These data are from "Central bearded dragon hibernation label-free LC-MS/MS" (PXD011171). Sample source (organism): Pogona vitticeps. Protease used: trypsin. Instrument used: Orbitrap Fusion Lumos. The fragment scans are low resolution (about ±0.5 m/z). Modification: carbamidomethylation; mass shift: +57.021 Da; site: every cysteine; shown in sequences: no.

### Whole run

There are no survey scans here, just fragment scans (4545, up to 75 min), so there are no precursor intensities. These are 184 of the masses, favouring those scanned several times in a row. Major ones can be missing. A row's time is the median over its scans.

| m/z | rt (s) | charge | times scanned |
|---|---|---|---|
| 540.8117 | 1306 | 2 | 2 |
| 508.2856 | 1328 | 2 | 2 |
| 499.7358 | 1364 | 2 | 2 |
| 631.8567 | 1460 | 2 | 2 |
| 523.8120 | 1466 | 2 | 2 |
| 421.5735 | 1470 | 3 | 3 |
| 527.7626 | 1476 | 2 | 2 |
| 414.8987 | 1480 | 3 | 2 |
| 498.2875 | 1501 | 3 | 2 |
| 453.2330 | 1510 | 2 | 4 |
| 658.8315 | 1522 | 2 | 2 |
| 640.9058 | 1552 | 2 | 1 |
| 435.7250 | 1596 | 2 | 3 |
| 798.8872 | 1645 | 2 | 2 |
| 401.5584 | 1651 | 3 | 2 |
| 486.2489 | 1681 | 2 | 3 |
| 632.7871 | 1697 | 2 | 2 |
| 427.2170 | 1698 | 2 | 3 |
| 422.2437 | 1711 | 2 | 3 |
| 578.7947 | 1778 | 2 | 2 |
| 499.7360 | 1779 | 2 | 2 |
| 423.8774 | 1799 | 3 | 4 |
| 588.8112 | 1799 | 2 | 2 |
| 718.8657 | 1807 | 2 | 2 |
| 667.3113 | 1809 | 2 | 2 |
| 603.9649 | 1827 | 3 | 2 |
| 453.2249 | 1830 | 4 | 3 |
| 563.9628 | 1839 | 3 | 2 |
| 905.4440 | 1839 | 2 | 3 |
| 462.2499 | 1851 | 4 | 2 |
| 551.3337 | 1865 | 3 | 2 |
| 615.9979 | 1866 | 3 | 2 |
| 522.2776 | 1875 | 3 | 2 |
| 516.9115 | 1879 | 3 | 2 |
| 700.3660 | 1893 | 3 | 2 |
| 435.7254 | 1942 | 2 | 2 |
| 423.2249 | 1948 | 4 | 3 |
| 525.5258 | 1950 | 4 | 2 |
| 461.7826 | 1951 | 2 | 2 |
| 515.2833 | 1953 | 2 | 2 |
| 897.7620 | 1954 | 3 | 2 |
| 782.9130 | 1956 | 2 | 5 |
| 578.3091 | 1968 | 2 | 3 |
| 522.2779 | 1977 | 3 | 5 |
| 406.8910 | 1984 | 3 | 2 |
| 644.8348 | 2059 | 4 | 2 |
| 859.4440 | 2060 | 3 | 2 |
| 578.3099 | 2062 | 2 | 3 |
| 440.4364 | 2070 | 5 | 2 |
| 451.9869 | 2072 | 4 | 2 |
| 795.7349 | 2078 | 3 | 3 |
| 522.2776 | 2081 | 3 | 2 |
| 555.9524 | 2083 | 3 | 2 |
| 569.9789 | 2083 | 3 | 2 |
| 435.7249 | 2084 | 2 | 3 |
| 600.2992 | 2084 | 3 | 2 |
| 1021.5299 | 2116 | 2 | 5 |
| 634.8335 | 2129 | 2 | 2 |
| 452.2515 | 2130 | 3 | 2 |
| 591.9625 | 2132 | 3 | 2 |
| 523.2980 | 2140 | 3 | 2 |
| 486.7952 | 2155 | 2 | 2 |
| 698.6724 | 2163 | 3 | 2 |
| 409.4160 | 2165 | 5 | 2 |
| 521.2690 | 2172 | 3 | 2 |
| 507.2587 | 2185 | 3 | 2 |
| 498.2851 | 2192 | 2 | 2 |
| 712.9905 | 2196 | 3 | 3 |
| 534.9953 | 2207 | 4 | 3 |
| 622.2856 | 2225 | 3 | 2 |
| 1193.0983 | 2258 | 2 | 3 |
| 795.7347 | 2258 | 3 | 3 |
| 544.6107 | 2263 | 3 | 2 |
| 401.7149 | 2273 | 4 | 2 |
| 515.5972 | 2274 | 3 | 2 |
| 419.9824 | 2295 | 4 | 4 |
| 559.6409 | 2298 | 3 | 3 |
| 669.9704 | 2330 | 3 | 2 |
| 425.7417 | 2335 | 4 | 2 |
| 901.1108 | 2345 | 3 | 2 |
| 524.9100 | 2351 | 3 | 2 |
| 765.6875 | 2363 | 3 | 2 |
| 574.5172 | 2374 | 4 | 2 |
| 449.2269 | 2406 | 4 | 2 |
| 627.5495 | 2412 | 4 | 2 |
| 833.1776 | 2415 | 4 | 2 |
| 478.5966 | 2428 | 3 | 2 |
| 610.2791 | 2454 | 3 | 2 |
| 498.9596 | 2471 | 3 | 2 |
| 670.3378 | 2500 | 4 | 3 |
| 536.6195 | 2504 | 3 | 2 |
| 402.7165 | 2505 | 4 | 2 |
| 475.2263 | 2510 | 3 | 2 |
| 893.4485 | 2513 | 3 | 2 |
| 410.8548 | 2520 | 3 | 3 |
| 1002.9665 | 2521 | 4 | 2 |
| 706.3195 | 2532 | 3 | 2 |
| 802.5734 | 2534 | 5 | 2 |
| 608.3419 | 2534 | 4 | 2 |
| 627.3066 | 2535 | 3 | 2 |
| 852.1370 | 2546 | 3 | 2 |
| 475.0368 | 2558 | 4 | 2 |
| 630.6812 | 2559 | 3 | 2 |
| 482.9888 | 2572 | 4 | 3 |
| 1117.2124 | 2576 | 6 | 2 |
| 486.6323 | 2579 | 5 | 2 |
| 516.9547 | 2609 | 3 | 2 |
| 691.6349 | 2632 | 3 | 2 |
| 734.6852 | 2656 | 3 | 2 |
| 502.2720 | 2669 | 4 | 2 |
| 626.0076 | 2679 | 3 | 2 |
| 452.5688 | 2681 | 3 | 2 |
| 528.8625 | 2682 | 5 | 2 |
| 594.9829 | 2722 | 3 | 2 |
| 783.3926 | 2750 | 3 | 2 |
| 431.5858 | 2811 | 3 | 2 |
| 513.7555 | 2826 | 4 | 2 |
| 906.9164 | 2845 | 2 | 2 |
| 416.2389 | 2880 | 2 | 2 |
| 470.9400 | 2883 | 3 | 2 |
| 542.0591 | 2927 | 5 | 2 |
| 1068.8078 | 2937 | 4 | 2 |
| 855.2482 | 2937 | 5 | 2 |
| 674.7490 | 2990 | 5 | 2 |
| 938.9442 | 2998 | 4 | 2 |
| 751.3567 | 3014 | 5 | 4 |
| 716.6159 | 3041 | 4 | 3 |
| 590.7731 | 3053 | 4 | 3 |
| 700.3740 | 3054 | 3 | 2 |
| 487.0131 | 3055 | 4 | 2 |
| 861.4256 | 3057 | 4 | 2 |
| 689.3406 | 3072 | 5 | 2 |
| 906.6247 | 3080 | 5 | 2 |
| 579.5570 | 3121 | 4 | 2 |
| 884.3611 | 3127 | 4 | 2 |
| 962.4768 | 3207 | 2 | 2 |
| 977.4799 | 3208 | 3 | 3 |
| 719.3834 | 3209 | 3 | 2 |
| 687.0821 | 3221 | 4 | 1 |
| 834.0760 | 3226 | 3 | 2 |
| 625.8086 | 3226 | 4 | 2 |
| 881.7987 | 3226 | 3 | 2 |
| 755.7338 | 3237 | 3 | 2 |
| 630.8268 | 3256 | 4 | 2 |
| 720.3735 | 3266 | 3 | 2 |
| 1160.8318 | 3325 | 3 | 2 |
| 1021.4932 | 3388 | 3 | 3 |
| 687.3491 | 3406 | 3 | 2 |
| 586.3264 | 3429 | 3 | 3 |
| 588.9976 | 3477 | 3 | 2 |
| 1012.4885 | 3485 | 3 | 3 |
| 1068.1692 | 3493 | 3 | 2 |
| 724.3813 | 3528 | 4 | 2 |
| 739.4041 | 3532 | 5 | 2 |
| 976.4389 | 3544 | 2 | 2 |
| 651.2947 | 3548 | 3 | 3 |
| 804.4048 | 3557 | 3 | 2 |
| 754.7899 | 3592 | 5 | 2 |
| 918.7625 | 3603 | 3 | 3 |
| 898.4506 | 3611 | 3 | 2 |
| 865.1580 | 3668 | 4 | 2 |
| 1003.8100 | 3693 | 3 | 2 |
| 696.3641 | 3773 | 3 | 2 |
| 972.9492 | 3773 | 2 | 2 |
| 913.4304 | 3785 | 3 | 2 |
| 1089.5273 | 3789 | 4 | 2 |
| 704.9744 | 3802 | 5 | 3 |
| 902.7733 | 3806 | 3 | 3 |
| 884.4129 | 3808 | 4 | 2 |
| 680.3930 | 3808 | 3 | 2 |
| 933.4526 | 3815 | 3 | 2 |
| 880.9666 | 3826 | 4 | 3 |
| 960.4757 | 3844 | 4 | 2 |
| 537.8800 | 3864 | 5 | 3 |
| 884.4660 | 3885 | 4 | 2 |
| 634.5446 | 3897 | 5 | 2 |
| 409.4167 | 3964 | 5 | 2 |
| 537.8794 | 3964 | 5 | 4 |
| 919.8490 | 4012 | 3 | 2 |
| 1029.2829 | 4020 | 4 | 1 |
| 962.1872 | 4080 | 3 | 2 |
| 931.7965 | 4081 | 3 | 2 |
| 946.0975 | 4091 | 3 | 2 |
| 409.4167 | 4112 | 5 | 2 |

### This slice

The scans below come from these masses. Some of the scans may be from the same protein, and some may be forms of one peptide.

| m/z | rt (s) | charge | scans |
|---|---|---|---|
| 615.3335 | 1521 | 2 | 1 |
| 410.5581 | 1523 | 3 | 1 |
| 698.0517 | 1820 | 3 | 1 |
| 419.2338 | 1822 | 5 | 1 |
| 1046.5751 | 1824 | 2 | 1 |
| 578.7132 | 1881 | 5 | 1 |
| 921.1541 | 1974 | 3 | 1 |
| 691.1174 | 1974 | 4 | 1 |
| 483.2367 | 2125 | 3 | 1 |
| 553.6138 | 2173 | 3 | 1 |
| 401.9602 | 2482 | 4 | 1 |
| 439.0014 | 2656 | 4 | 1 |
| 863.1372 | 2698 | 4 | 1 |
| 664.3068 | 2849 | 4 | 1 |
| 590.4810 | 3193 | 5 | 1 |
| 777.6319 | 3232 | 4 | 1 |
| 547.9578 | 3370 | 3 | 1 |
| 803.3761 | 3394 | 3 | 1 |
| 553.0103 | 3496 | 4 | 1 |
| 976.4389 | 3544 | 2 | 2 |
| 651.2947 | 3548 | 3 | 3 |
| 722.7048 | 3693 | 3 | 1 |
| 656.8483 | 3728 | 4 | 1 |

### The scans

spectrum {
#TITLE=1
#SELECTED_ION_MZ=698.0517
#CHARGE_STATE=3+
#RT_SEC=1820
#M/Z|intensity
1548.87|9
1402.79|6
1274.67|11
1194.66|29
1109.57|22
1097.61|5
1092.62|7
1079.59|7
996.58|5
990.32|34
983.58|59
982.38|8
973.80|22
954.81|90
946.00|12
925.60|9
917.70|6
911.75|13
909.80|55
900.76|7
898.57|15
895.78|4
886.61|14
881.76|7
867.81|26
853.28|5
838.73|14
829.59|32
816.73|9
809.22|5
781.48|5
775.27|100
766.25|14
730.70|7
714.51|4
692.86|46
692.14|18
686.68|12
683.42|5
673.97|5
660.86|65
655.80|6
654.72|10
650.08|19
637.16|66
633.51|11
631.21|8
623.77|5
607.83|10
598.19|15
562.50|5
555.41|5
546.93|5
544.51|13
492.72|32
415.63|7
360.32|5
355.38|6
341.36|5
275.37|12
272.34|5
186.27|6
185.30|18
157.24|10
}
Proposed peptide: IASSGKPEKPNPGPVATGEKK
Match confidence: 99%
From: Cell cycle exit and neuronal differentiation protein 1 (CEND1, A0ABM5F8I4)
Peak assignments:
275.37 → y2
562.50 → y5
633.51 → y6
829.59 → y8
415.63 → y8(2+)
886.61 → y9
983.58 → y10
492.72 → y10(2+)
1097.61 → y11
1194.66 → y12
598.19 → y12(2+)
1548.87 → y15
775.27 → y15(2+)
867.81 → y17(2+)
607.83 → y18(3+)
954.81 → y19(2+)
637.16 → y19(3+)
990.32 → y20(2+)
185.30 → b2
272.34 → b3
544.51 → b6
898.57 → b9
1109.57 → b11
555.41 → b11(2+)
730.70 → b15(2+)
816.73 → b17(2+)
909.80 → b19(2+)
973.80 → b20(2+)
714.51 → y7-18
1079.59 → y11-18
341.36 → b4-18
1092.62 → b11-17
900.76 → b19-18(2+)
157.24 → a2
766.25 → b16(2+) or y15-18(2+)
946.00 → y19-18(2+) or y19-17(2+)
692.14 → precursor-18(3+)

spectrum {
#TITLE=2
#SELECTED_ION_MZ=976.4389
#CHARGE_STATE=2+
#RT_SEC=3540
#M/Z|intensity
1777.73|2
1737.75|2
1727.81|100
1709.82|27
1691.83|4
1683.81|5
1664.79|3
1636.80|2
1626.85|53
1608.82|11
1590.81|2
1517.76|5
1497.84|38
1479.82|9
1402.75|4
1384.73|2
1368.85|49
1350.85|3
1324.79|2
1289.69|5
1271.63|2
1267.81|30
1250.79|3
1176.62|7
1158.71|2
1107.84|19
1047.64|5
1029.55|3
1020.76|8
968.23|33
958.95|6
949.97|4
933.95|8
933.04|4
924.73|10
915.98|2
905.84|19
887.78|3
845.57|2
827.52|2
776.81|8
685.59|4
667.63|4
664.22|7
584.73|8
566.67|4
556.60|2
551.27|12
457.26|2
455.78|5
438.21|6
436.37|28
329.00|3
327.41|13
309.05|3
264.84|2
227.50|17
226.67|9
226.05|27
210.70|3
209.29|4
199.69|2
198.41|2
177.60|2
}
Proposed peptide: SHTEETCSDELIDFLR
Match confidence: 99%
From: Cytochrome b-c1 complex subunit 6 (UQCRH, A0ABM5G7Q4)
Peak assignments:
776.81 → y6
905.84 → y7
1020.76 → y8
1107.84 → y9
1267.81 → y10
1368.85 → y11
1497.84 → y12
1626.85 → y13
1727.81 → y14
933.04 → y15(2+)
584.73 → b5
685.59 → b6
845.57 → b7
1047.64 → b9
1176.62 → b10
1289.69 → b11
1402.75 → b12
1517.76 → b13
1664.79 → b14
887.78 → y7-18
1250.79 → y10-17
1350.85 → y11-18
1479.82 → y12-18
1608.82 → y13-18
1709.82 → y14-18
667.63 → b6-18
827.52 → b7-18
1029.55 → b9-18
1158.71 → b10-18
1271.63 → b11-18
1384.73 → b12-18

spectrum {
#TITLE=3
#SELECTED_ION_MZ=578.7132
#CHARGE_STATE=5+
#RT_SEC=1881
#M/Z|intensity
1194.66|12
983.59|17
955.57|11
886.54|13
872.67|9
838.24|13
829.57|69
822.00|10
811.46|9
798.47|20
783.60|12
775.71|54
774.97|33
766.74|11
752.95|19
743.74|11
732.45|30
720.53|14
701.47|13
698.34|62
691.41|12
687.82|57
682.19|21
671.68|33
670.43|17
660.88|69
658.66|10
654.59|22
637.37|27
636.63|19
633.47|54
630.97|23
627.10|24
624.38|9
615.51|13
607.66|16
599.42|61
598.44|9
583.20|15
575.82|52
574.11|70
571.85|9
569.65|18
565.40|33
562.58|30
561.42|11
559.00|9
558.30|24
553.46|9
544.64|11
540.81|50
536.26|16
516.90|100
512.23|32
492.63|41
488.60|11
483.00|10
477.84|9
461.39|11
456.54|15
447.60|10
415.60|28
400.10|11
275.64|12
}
Relative to scan 1, the neutral mass is about 797.40 Da heavier. The peaks in common include that scan's y6, y8, y9, y10, y12 and y15(2+).
Proposed peptide: SGNKPDAKIASSGKPEKPNPGPVATGEKK
Match confidence: 99%
From: Cell cycle exit and neuronal differentiation protein 1 (CEND1, A0ABM5F8I4)
Peak assignments:
461.39 → y4
633.47 → y6
732.45 → y7
829.57 → y8
886.54 → y9
983.59 → y10
1194.66 → y12
774.97 → y15(2+)
698.34 → y21(3+)
599.42 → b6
670.43 → b7
798.47 → b8
400.10 → b8(2+)
456.54 → b9(2+)
671.68 → b14(2+)
687.82 → b21(3+)
607.66 → b13(2+) or y18(3+)

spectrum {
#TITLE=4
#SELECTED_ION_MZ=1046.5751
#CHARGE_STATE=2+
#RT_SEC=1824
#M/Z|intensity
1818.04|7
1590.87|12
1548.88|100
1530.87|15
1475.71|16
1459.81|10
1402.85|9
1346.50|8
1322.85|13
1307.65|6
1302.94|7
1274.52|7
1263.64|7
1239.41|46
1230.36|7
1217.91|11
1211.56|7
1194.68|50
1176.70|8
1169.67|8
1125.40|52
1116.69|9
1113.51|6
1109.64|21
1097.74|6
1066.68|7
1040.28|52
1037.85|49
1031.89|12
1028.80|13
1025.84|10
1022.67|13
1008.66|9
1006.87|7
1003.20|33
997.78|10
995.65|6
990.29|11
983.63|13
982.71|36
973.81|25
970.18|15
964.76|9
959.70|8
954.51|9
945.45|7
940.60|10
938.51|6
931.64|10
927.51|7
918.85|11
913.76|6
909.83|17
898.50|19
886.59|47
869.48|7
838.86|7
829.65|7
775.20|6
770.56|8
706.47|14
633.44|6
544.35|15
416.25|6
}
The same neutral mass as scan 1, at another charge and at about the same time. Shared peaks include scan 1's y9, y10, y11, y12, y15, y15(2+), y19(2+) and y20(2+).
Proposed peptide: IASSGKPEKPNPGPVATGEKK
Match confidence: 99%
From: Cell cycle exit and neuronal differentiation protein 1 (CEND1, A0ABM5F8I4)
Peak assignments:
633.44 → y6
829.65 → y8
886.59 → y9
983.63 → y10
1097.74 → y11
1194.68 → y12
1322.85 → y13
1548.88 → y15
775.20 → y15(2+)
838.86 → y16(2+)
954.51 → y19(2+)
990.29 → y20(2+)
416.25 → b5
544.35 → b6
770.56 → b8
898.50 → b9
995.65 → b10
1109.64 → b11
1263.64 → b13
1459.81 → b15
1530.87 → b16
1818.04 → b19
973.81 → b20(2+)
869.48 → y9-17
1176.70 → y12-18
1037.85 → precursor-18(2+)

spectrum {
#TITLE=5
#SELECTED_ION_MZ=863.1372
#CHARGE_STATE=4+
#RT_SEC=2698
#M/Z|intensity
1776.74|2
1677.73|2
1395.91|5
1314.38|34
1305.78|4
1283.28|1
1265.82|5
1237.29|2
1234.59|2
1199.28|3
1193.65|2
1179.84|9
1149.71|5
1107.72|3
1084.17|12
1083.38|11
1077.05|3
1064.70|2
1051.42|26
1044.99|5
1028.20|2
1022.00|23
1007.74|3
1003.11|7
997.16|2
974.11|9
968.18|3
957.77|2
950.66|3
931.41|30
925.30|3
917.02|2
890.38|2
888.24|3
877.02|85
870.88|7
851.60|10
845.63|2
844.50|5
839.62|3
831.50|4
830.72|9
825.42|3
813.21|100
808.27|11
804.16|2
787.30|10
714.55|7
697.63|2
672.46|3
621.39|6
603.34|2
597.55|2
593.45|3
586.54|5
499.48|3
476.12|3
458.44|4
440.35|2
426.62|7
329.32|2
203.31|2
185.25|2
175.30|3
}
Proposed peptide: MAPSGSEYPGDGSAESRDYVAENEVHQSPGGIR
Match confidence: 99%
From: Rabphilin-3A (RPH3A, A0A6J0UEG4)
Peak assignments:
499.48 → y5
586.54 → y6
714.55 → y7
851.60 → y8
426.62 → y8(2+)
950.66 → y9
476.12 → y9(2+)
597.55 → y11(2+)
1007.74 → y18(2+)
672.46 → y18(3+)
1107.72 → y20(2+)
1179.84 → y22(2+)
1237.29 → y23(2+)
825.42 → y23(3+)
1265.82 → y24(2+)
844.50 → y24(3+)
1314.38 → y25(2+)
1395.91 → y26(2+)
974.11 → y27(3+)
1003.11 → y28(3+)
1022.00 → y29(3+)
1083.38 → y31(3+)
203.31 → b2
1149.71 → b12
185.25 → b2-18

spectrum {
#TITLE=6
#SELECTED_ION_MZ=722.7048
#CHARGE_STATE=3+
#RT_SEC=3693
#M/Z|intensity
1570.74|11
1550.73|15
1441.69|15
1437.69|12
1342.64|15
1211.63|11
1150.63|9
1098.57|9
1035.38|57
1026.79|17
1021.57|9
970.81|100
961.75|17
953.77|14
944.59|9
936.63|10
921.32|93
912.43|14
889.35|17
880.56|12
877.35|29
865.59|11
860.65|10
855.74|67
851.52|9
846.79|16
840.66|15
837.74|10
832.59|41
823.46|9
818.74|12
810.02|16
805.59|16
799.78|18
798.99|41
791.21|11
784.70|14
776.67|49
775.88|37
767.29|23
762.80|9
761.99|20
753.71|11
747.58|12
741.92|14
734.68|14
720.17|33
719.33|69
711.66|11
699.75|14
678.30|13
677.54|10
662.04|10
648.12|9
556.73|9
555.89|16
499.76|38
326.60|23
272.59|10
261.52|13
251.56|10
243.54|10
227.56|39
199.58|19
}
Proposed peptide: IHVKPDMSLEGDDLILEIE
Match confidence: 99%
From: Pyruvate carboxylase (PC, A0ABM5F3X7)
Peak assignments:
1021.57 → b9
1150.63 → b10
662.04 → b12(2+)
1437.69 → b13
719.33 → b13(2+)
1550.73 → b14
775.88 → b14(2+)
832.59 → b15(2+)
889.35 → b16(2+)
953.77 → b17(2+)
823.46 → b15-18(2+)
944.59 → b17-18(2+)

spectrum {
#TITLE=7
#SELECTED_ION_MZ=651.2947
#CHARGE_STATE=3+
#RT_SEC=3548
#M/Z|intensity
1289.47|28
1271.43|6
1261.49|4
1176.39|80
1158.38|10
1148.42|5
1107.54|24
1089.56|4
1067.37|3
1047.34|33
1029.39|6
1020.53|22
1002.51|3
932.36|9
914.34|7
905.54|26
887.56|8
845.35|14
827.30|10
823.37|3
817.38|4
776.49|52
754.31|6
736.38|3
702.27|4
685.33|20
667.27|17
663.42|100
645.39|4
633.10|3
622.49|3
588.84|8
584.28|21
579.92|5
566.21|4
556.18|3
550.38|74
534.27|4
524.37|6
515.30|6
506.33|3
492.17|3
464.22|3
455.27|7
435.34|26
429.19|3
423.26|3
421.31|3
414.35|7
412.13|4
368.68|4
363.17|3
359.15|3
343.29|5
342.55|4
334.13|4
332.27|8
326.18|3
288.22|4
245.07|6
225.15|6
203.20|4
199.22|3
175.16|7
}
Same neutral mass as scan 2, at another charge and at about the same time. The peaks in common include that scan's b7, b9, b10, b11, y6, y7, y8 and y9.
Proposed peptide: SHTEETCSDELIDFLR
Match confidence: 98%
From: Cytochrome b-c1 complex subunit 6 (UQCRH, A0ABM5G7Q4)
Peak assignments:
175.16 → y1
288.22 → y2
435.34 → y3
550.38 → y4
663.42 → y5
332.27 → y5(2+)
776.49 → y6
905.54 → y7
1020.53 → y8
1107.54 → y9
225.15 → b2
326.18 → b3
455.27 → b4
584.28 → b5
685.33 → b6
343.29 → b6(2+)
845.35 → b7
423.26 → b7(2+)
932.36 → b8
1047.34 → b9
524.37 → b9(2+)
1176.39 → b10
588.84 → b10(2+)
1289.47 → b11
887.56 → y7-18
1002.51 → y8-18
1089.56 → y9-18
566.21 → b5-18
667.27 → b6-18
827.30 → b7-18
914.34 → b8-18
1029.39 → b9-18
1158.38 → b10-18
817.38 → a7

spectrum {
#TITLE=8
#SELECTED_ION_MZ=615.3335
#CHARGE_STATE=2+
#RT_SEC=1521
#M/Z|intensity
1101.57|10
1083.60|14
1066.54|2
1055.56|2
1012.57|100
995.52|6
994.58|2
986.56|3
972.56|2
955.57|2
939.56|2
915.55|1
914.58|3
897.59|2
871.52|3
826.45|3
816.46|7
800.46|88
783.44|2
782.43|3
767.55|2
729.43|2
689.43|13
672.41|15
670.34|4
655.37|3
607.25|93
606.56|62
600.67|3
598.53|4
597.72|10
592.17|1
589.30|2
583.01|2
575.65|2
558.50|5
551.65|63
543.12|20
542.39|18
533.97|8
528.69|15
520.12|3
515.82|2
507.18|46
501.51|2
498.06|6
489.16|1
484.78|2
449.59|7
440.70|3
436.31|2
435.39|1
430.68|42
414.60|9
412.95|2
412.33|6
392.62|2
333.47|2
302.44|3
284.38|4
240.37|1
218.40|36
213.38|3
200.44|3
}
Proposed peptide: GSIRSGNKPDAK
Match confidence: 99%
From: Cell cycle exit and neuronal differentiation protein 1 (CEND1, A0ABM5F8I4)
Peak assignments:
218.40 → y2
729.43 → y7
816.46 → y8
800.46 → b8
897.59 → b9
1012.57 → b10
1083.60 → b11
542.39 → b11(2+)
412.33 → y4-18
955.57 → y9-17
782.43 → b8-18
994.58 → b10-18
995.52 → b10-17
1066.54 → b11-17
672.41 → y6 or b7
606.56 → precursor-18(2+)
607.25 → precursor-17(2+)

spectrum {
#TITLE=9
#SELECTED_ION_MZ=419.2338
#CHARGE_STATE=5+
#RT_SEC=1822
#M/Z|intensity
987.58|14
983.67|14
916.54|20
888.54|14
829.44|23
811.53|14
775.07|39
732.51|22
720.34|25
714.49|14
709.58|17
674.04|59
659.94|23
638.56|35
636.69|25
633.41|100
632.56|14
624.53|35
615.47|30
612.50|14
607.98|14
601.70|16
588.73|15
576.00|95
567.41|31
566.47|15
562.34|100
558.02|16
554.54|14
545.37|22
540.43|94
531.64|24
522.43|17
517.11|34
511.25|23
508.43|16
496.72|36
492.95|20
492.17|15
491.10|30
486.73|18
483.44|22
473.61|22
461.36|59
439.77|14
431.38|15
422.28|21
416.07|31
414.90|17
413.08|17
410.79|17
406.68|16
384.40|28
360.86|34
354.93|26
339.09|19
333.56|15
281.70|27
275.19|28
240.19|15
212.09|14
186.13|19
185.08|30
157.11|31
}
Same neutral mass as scan 1, in a different charge state and at about the same time. Recurring here: scan 1's b2, y2, y5, y6, y8, y10, y15(2+) and y18(3+).
Proposed peptide: IASSGKPEKPNPGPVATGEKK
Match confidence: 99%
From: Cell cycle exit and neuronal differentiation protein 1 (CEND1, A0ABM5F8I4)
Peak assignments:
275.19 → y2
461.36 → y4
562.34 → y5
281.70 → y5(2+)
633.41 → y6
732.51 → y7
829.44 → y8
983.67 → y10
775.07 → y15(2+)
517.11 → y15(3+)
607.98 → y18(3+)
185.08 → b2
632.56 → b13(2+)
157.11 → a2

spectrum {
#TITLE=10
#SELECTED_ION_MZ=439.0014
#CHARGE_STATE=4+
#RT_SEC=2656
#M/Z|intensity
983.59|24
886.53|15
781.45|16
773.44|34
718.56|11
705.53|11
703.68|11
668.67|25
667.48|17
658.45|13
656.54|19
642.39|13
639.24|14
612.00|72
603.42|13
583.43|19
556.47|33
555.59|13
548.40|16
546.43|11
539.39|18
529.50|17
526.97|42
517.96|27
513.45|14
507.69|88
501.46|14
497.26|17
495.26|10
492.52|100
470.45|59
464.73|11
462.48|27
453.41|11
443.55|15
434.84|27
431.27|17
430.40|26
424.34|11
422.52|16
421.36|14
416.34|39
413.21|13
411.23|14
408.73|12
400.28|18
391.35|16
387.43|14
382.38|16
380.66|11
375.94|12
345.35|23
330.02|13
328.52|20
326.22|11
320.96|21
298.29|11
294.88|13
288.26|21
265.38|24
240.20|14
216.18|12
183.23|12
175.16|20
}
Proposed peptide: SKEPAEKPLDELKIR
Match confidence: 99%
From: Neuronal tyrosine-phosphorylated phosphoinositide-3-kinase adapter 2 isoform X1 (NYAP2, A0A6J0TME8)
Peak assignments:
175.16 → y1
288.26 → y2
416.34 → y3
529.50 → y4
265.38 → y4(2+)
658.45 → y5
773.44 → y6
387.43 → y6(2+)
886.53 → y7
983.59 → y8
492.52 → y8(2+)
556.47 → y9(2+)
656.54 → y11(2+)
470.45 → y12(3+)
216.18 → b2
642.39 → b6
548.40 → b10(2+)
526.97 → b14(3+)
612.00 → y10-18(2+)
495.26 → b5-18
513.45 → b5 or y13(3+)

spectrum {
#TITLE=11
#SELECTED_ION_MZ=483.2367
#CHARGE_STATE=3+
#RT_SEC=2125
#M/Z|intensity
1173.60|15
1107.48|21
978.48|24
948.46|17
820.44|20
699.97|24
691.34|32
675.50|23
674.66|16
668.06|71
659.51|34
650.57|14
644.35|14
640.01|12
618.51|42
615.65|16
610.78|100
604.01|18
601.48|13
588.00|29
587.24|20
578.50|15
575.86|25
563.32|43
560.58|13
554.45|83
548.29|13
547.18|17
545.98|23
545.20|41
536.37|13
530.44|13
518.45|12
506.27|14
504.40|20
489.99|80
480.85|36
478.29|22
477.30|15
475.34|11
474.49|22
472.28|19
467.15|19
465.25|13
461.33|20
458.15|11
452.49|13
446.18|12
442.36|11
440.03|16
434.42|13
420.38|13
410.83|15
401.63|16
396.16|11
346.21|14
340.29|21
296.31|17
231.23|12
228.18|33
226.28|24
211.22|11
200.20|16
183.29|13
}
Proposed peptide: LNIEGTEKGNCGR
Match confidence: 99%
From: Disintegrin and metalloproteinase domain-containing protein 22 isoform X1 (ADAM22, A0ABM5GNK0)
Peak assignments:
506.27 → y4
563.32 → y5
691.34 → y6
346.21 → y6(2+)
820.44 → y7
410.83 → y7(2+)
461.33 → y8(2+)
978.48 → y9
489.99 → y9(2+)
1107.48 → y10
554.45 → y10(2+)
610.78 → y11(2+)
668.06 → y12(2+)
228.18 → b2
480.85 → y9-18(2+)
434.42 → b8-18(2+)
200.20 → a2
545.20 → y5-18 or y10-18(2+)
477.30 → precursor-18(3+)

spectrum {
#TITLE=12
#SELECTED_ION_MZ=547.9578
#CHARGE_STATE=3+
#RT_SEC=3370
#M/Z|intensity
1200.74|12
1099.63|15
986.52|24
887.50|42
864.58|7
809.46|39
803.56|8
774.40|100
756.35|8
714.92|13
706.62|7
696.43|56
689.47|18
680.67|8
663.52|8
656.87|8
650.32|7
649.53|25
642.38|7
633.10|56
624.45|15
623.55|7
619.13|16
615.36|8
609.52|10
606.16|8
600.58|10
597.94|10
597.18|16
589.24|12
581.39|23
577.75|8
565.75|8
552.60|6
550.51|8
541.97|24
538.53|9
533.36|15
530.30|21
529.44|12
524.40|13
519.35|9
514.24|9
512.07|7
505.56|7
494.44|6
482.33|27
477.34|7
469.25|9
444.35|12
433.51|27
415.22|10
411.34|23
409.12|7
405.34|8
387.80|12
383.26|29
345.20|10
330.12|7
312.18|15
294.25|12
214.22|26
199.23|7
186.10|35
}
Proposed peptide: NVMPTLVIPAHYMR
Match confidence: 99%
From: Protein FAM171A2 isoform X1 (FAM171A2, A0A6J0U2Y1)
Peak assignments:
469.25 → y3
606.16 → y4
774.40 → y6
387.80 → y6(2+)
887.50 → y7
444.35 → y7(2+)
986.52 → y8
1099.63 → y9
550.51 → y9(2+)
1200.74 → y10
649.53 → y11(2+)
433.51 → y11(3+)
714.92 → y12(2+)
214.22 → b2
345.20 → b3
589.24 → y4-17
756.35 → y6-18
186.10 → a2

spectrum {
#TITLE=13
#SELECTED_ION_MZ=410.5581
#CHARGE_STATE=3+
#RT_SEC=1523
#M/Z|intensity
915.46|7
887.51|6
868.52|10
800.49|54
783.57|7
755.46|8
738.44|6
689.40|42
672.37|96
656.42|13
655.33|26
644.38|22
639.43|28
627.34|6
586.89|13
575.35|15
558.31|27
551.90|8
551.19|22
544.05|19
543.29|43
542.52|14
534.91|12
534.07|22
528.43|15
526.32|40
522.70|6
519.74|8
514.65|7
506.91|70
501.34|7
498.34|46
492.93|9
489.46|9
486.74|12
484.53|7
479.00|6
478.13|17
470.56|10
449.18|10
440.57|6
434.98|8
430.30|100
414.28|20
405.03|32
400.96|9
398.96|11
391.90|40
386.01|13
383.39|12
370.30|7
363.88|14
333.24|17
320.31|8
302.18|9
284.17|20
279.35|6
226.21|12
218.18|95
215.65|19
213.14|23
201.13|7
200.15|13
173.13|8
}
The same neutral mass as scan 8, in a different charge state and at about the same time. Recurring here: that scan's b8, b11(2+) and y2.
Proposed peptide: GSIRSGNKPDAK
Match confidence: 99%
From: Cell cycle exit and neuronal differentiation protein 1 (CEND1, A0ABM5F8I4)
Peak assignments:
218.18 → y2
333.24 → y3
430.30 → y4
215.65 → y4(2+)
486.74 → y9(2+)
543.29 → y10(2+)
586.89 → y11(2+)
414.28 → b4
501.34 → b5
800.49 → b8
400.96 → b8(2+)
449.18 → b9(2+)
506.91 → b10(2+)
542.52 → b11(2+)
200.15 → y2-18
391.90 → y11(3+) or b8-18(2+)
558.31 → y5 or b6
655.33 → y6-17 or b7-17
672.37 → y6 or b7

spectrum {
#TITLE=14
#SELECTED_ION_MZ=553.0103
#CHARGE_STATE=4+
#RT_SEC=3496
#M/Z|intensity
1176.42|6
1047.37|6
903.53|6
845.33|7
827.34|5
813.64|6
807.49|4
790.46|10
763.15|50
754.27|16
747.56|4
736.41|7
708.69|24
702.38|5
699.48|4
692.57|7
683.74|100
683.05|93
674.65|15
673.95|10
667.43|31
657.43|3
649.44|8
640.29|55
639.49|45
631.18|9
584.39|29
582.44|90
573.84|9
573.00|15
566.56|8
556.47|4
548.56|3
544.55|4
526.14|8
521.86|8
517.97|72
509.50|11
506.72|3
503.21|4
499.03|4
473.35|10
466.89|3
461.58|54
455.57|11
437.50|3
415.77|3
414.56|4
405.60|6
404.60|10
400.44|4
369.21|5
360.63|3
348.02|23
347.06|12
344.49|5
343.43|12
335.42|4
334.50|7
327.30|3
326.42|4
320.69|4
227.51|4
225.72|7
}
Relative to scan 2, the neutral mass is about 257.15 Da heavier. The peaks in common include scan 2's b5, b7, b9 and b10.
Proposed peptide: SHTEETCSDELIDFLRTR
Match confidence: 99%
From: Cytochrome b-c1 complex subunit 6 (UQCRH, A0ABM5G7Q4)
Peak assignments:
692.57 → y5
347.06 → y5(2+)
807.49 → y6
404.60 → y6(2+)
639.49 → y10(2+)
683.05 → y11(2+)
763.15 → y12(2+)
813.64 → y13(2+)
584.39 → b5
343.43 → b6(2+)
845.33 → b7
466.89 → b8(2+)
1047.37 → b9
1176.42 → b10
790.46 → y6-17
903.53 → y7-17
573.00 → y9-18(2+)
673.95 → y11-18(2+)
827.34 → b7-18
754.27 → y12-18(2+) or y12-17(2+)

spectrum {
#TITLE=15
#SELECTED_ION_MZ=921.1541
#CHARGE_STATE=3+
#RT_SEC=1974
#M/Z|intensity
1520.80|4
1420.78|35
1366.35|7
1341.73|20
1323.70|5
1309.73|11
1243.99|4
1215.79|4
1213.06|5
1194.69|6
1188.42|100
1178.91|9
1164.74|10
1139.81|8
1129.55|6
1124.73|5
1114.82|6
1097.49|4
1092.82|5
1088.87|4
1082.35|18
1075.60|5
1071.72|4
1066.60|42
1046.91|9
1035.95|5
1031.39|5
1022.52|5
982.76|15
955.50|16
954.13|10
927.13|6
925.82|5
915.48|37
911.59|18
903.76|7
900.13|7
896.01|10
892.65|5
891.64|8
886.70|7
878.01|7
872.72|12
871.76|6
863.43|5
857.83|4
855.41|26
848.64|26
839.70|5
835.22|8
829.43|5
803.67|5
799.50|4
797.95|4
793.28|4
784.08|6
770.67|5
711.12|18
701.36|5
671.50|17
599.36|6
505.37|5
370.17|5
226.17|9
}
Relative to scan 3, the neutral mass is about 128.09 Da lighter. The peaks in common include that scan's b6 and b14(2+). Shifted by that mass: that scan's y6 to 505.37 (y5 here), y8 to 701.36 (y7 here), y10 to 855.41 (y9 here), y12 to 1066.60 (y11 here).
Proposed peptide: SGNKPDAKIASSGKPEKPNPGPVATGEK
Match confidence: 99%
From: Cell cycle exit and neuronal differentiation protein 1 (CEND1, A0ABM5F8I4)
Peak assignments:
505.37 → y5
701.36 → y7
855.41 → y9
1066.60 → y11
1194.69 → y12
1420.78 → y14
803.67 → y16(2+)
982.76 → y20(2+)
1046.91 → y21(2+)
1082.35 → y22(2+)
1139.81 → y23(2+)
1188.42 → y24(2+)
835.22 → y25(3+)
599.36 → b6
911.59 → b9
1341.73 → b14
671.50 → b14(2+)
848.64 → b17(2+)
954.13 → b19(2+)
1164.74 → b24(2+)
872.72 → b27(3+)
370.17 → b4-17
711.12 → y14(2+) or b15-18(2+)
915.48 → precursor-18(3+)

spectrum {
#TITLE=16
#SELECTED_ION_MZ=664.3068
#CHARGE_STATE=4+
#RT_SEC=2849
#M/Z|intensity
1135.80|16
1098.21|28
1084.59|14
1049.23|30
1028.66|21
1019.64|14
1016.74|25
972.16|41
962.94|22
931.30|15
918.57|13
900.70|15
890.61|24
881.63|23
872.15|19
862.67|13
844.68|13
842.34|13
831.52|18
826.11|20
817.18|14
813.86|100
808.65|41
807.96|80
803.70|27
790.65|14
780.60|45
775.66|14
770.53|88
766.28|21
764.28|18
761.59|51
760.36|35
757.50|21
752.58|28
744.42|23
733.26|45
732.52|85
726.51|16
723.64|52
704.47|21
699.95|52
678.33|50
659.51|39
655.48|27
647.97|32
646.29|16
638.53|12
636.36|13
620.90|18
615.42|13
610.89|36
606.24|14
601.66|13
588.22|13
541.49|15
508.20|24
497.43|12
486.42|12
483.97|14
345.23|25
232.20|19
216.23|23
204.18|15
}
Proposed peptide: SQPASQLYEEPDLDDYRDSNRR
Match confidence: 99%
From: Regulating synaptic membrane exocytosis protein 2 isoform X41 (RIMS2, A0ABM5GCG5)
Peak assignments:
483.97 → y7(2+)
541.49 → y8(2+)
655.48 → y10(2+)
761.59 → y12(2+)
508.20 → y12(3+)
826.11 → y13(2+)
890.61 → y14(2+)
972.16 → y15(2+)
1028.66 → y16(2+)
813.86 → y20(3+)
216.23 → b2

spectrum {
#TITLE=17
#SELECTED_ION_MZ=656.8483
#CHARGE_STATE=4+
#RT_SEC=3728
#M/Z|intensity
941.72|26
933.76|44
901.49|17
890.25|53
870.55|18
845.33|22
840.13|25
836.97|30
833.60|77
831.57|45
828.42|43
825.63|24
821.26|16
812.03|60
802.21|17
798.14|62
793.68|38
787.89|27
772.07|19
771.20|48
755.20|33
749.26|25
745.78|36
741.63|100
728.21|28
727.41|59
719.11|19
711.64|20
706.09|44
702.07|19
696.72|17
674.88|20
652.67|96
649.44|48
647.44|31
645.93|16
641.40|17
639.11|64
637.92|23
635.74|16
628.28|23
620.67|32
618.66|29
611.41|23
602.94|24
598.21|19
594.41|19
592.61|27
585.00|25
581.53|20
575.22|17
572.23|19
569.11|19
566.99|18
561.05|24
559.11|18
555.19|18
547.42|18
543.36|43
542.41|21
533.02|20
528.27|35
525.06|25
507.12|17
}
Proposed peptide: unidentified

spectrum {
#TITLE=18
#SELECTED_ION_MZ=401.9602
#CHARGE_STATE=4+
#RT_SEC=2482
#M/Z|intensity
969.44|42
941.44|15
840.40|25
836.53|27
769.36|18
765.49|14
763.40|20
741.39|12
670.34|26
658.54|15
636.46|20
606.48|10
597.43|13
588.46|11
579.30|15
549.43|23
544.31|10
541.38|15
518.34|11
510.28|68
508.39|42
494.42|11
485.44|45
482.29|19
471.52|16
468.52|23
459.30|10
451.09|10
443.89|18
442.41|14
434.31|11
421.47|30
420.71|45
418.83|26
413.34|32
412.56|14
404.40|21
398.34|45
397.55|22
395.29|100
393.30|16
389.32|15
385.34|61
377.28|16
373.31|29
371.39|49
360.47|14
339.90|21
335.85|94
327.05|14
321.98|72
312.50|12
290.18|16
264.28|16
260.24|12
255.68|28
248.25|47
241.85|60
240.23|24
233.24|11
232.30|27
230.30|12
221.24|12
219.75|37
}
Proposed peptide: TRDHCVAEKLFTK
Match confidence: 99%
From: Cytochrome b-c1 complex subunit 6 (UQCRH, A0ABM5G7Q4)
Peak assignments:
248.25 → y2
395.29 → y3
508.39 → y4
636.46 → y5
765.49 → y6
836.53 → y7
418.83 → y7(2+)
468.52 → y8(2+)
373.31 → b3
510.28 → b4
255.68 → b4(2+)
670.34 → b5
335.85 → b5(2+)
769.36 → b6
385.34 → b6(2+)
840.40 → b7
420.71 → b7(2+)
969.44 → b8
485.44 → b8(2+)
549.43 → b9(2+)
377.28 → y3-18
240.23 → b2-18
482.29 → a4
230.30 → a2 or y2-18
397.55 → precursor-18(4+)

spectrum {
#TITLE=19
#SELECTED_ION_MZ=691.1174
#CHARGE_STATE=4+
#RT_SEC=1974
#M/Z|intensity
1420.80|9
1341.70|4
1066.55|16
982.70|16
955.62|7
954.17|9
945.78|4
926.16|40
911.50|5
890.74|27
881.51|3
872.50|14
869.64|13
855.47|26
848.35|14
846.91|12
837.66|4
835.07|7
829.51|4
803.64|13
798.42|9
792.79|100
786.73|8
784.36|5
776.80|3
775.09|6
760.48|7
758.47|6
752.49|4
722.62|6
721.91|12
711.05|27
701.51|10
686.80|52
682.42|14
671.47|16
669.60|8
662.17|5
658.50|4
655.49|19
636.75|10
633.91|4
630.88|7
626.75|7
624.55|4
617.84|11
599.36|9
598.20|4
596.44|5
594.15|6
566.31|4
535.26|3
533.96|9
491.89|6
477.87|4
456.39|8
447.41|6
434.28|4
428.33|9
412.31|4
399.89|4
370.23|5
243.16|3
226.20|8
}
Same neutral mass as scan 15, at another charge and at about the same time. Shared peaks include scan 15's b14(2+), b17(2+), b19(2+), y7, y9, y11, y14 and y16(2+).
Proposed peptide: SGNKPDAKIASSGKPEKPNPGPVATGEK
Match confidence: 99%
From: Cell cycle exit and neuronal differentiation protein 1 (CEND1, A0ABM5F8I4)
Peak assignments:
434.28 → y4
701.51 → y7
758.47 → y8
855.47 → y9
428.33 → y9(2+)
1066.55 → y11
533.96 → y11(2+)
1420.80 → y14
775.09 → y15(2+)
803.64 → y16(2+)
846.91 → y17(2+)
890.74 → y18(2+)
926.16 → y19(2+)
617.84 → y19(3+)
655.49 → y20(3+)
721.91 → y22(3+)
792.79 → y24(3+)
599.36 → b6
798.42 → b8
399.89 → b8(2+)
911.50 → b9
491.89 → b10(2+)
1341.70 → b14
671.47 → b14(2+)
784.36 → b16(2+)
848.35 → b17(2+)
954.17 → b19(2+)
636.75 → b19(3+)
881.51 → y18-18(2+)
370.23 → b4-17
711.05 → y14(2+) or b15-18(2+)
982.70 → y20(2+) or b10
686.80 → precursor-18(4+)

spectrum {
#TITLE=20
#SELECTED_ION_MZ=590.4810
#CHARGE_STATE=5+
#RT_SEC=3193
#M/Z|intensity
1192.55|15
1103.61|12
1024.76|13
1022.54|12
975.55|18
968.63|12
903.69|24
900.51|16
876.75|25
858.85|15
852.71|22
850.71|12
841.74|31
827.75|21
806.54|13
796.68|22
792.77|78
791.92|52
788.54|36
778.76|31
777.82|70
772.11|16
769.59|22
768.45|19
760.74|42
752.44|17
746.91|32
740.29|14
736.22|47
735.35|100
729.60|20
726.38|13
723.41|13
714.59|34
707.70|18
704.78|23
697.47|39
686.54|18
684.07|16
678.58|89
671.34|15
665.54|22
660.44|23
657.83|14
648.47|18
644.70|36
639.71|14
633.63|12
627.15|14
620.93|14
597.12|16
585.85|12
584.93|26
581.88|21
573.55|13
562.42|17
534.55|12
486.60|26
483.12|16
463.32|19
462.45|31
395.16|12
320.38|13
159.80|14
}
Proposed peptide: NTRNPMWNETLVYHGITDEDMQRK
Match confidence: 99%
From: Rabphilin-3A (RPH3A, A0A6J0UEG4)
Peak assignments:
562.42 → y4
806.54 → y6
1022.54 → y8
1192.55 → y10
665.54 → y11(2+)
746.91 → y12(2+)
903.69 → y15(2+)
900.51 → b7
796.68 → y13(2+) or b20(3+)

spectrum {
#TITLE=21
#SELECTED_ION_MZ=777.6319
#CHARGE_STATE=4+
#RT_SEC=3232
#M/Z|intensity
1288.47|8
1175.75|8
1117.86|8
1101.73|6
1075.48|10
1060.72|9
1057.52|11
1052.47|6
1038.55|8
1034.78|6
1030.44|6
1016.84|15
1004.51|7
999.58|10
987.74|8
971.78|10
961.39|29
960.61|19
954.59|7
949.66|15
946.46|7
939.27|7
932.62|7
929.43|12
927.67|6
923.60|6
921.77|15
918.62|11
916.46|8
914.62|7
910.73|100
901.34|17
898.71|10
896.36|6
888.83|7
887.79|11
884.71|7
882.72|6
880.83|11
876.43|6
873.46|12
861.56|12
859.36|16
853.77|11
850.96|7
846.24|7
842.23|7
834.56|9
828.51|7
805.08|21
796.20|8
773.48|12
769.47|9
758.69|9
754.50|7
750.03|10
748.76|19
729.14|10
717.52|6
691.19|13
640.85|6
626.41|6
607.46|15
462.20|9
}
Proposed peptide: TAICSPEDNSLTPLLDENTDHRAATIPR
Match confidence: 99%
From: Protein FAM171A2 isoform X1 (FAM171A2, A0A6J0U2Y1)
Peak assignments:
921.77 → y8
626.41 → y11(2+)
805.08 → y14(2+)
861.56 → y15(2+)
960.61 → y17(2+)
1060.72 → y19(2+)
1117.86 → y20(2+)
1288.47 → y23(2+)
859.36 → y23(3+)
1075.48 → b10
929.43 → b17(2+)
1057.52 → b10-18
773.48 → precursor-18(4+)

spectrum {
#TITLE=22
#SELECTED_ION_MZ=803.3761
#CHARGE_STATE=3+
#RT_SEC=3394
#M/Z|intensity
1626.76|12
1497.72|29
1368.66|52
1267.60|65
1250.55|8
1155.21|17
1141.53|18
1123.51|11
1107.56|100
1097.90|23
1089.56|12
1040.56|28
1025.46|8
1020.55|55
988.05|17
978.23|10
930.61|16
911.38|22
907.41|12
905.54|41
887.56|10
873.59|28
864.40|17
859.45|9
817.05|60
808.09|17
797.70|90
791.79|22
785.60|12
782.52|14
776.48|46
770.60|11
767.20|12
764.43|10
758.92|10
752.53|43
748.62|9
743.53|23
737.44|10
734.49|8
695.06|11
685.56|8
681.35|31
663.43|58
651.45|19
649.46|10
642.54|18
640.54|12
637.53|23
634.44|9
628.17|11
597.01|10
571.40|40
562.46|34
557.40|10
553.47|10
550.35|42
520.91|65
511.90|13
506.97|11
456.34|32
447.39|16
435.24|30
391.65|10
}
Relative to scan 2, this peptide measures about 456.24 Da heavier. Recurring here: scan 2's y6, y7, y8, y9, y10, y11, y12 and y13. Shifted by that mass: that scan's b5 to 1040.56 (b9 here), b6 to 1141.53 (b10 here).
Proposed peptide: VNSRSHTEETCSDELIDFLR
Match confidence: 99%
From: Cytochrome b-c1 complex subunit 6 (UQCRH, A0ABM5G7Q4)
Peak assignments:
435.24 → y3
550.35 → y4
663.43 → y5
776.48 → y6
905.54 → y7
1020.55 → y8
1107.56 → y9
1267.60 → y10
634.44 → y10(2+)
1368.66 → y11
1497.72 → y12
1626.76 → y13
1097.90 → y18(2+)
1155.21 → y19(2+)
770.60 → y19(3+)
681.35 → b6
782.52 → b7
391.65 → b7(2+)
911.38 → b8
456.34 → b8(2+)
1040.56 → b9
520.91 → b9(2+)
1141.53 → b10
571.40 → b10(2+)
695.06 → b12(2+)
752.53 → b13(2+)
817.05 → b14(2+)
873.59 → b15(2+)
887.56 → y7-18
1250.55 → y10-17
764.43 → b7-18
1123.51 → b10-18
562.46 → b10-18(2+)
642.54 → b11-18(2+)
743.53 → b13-18(2+)
651.45 → b11(2+) or y16(3+)
864.40 → y14(2+) or b15-18(2+)
797.70 → precursor-18(3+)

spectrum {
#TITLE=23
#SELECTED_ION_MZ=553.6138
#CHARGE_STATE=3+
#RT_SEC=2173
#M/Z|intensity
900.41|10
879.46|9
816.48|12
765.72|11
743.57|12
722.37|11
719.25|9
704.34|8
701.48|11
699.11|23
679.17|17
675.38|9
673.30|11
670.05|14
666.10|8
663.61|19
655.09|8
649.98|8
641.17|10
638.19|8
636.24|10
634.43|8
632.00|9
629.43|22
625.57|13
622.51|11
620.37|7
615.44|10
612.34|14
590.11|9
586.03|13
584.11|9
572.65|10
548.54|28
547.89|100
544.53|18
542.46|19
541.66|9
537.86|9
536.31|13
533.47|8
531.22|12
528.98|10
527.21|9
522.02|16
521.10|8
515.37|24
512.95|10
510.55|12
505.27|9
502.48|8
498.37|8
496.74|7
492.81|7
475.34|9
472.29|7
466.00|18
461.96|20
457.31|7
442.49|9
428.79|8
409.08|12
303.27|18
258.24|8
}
Proposed peptide: QSSWKGEGGINPDKR
Match confidence: 99%
From: SAFB-like transcription modulator isoform X1 (SLTM, A0A6J0SVM1)
Peak assignments:
515.37 → y4
258.24 → y4(2+)
629.43 → y5
428.79 → y8(2+)
522.02 → y10(2+)
586.03 → y11(2+)
722.37 → y13(2+)
498.37 → y4-17
472.29 → b4-17
303.27 → y2 or b3
612.34 → y5-17 or b12-18(2+)
679.17 → y12(2+) or b13(2+)
547.89 → precursor-18(3+)

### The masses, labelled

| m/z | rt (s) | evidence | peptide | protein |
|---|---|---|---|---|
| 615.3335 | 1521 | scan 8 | GSIRSGNKPDAK | CEND1 |
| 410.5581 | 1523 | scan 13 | GSIRSGNKPDAK | CEND1 |
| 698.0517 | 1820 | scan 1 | IASSGKPEKPNPGPVATGEKK | CEND1 |
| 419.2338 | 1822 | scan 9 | IASSGKPEKPNPGPVATGEKK | CEND1 |
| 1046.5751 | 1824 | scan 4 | IASSGKPEKPNPGPVATGEKK | CEND1 |
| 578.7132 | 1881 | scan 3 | SGNKPDAKIASSGKPEKPNPGPVATGEKK | CEND1 |
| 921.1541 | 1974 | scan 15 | SGNKPDAKIASSGKPEKPNPGPVATGEK | CEND1 |
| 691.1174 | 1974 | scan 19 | SGNKPDAKIASSGKPEKPNPGPVATGEK | CEND1 |
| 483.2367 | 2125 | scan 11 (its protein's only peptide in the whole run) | LNIEGTEKGNCGR | ADAM22 (rests on one peptide) |
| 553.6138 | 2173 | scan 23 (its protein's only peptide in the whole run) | QSSWKGEGGINPDKR | SLTM (rests on one peptide) |
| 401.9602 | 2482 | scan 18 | TRDHCVAEKLFTK | UQCRH |
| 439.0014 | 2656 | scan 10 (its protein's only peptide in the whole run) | SKEPAEKPLDELKIR | NYAP2 (rests on one peptide) |
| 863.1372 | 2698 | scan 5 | MAPSGSEYPGDGSAESRDYVAENEVHQSPGGIR | RPH3A |
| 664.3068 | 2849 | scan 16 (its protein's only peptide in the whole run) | SQPASQLYEEPDLDDYRDSNRR | RIMS2 (rests on one peptide) |
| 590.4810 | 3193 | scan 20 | NTRNPMWNETLVYHGITDEDMQRK | RPH3A |
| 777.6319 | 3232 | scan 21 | TAICSPEDNSLTPLLDENTDHRAATIPR | FAM171A2 |
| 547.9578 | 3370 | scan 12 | NVMPTLVIPAHYMR | FAM171A2 |
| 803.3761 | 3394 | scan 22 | VNSRSHTEETCSDELIDFLR | UQCRH |
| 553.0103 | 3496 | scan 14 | SHTEETCSDELIDFLRTR | UQCRH |
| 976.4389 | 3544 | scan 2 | SHTEETCSDELIDFLR | UQCRH |
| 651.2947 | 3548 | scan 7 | SHTEETCSDELIDFLR | UQCRH |
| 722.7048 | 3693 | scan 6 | IHVKPDMSLEGDDLILEIE | Pyruvate carboxylase (A0ABM5F3X7) |
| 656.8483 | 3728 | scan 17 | not assigned | - |

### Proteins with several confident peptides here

- Scans 1, 3, 4, 8, 9, 13, 15 and 19: 4 peptides of Cell cycle exit and neuronal differentiation protein 1 (CEND1, A0ABM5F8I4). These scans cover residues 5-37 of its 137 residues.
- Scans 2, 7, 14, 18 and 22: 4 peptides of Cytochrome b-c1 complex subunit 6 (UQCRH, A0ABM5G7Q4). These scans cover residues 54-86 of its 88 residues.
- Scans 5 and 20: 2 peptides of Rabphilin-3A (RPH3A, A0A6J0UEG4). These scans cover residues 235-267 and 439-462 of its 679 residues.
- Scans 12 and 21: 2 peptides of Protein FAM171A2 isoform X1 (FAM171A2, A0A6J0U2Y1). These scans cover residues 567-580 and 768-795 of its 856 residues.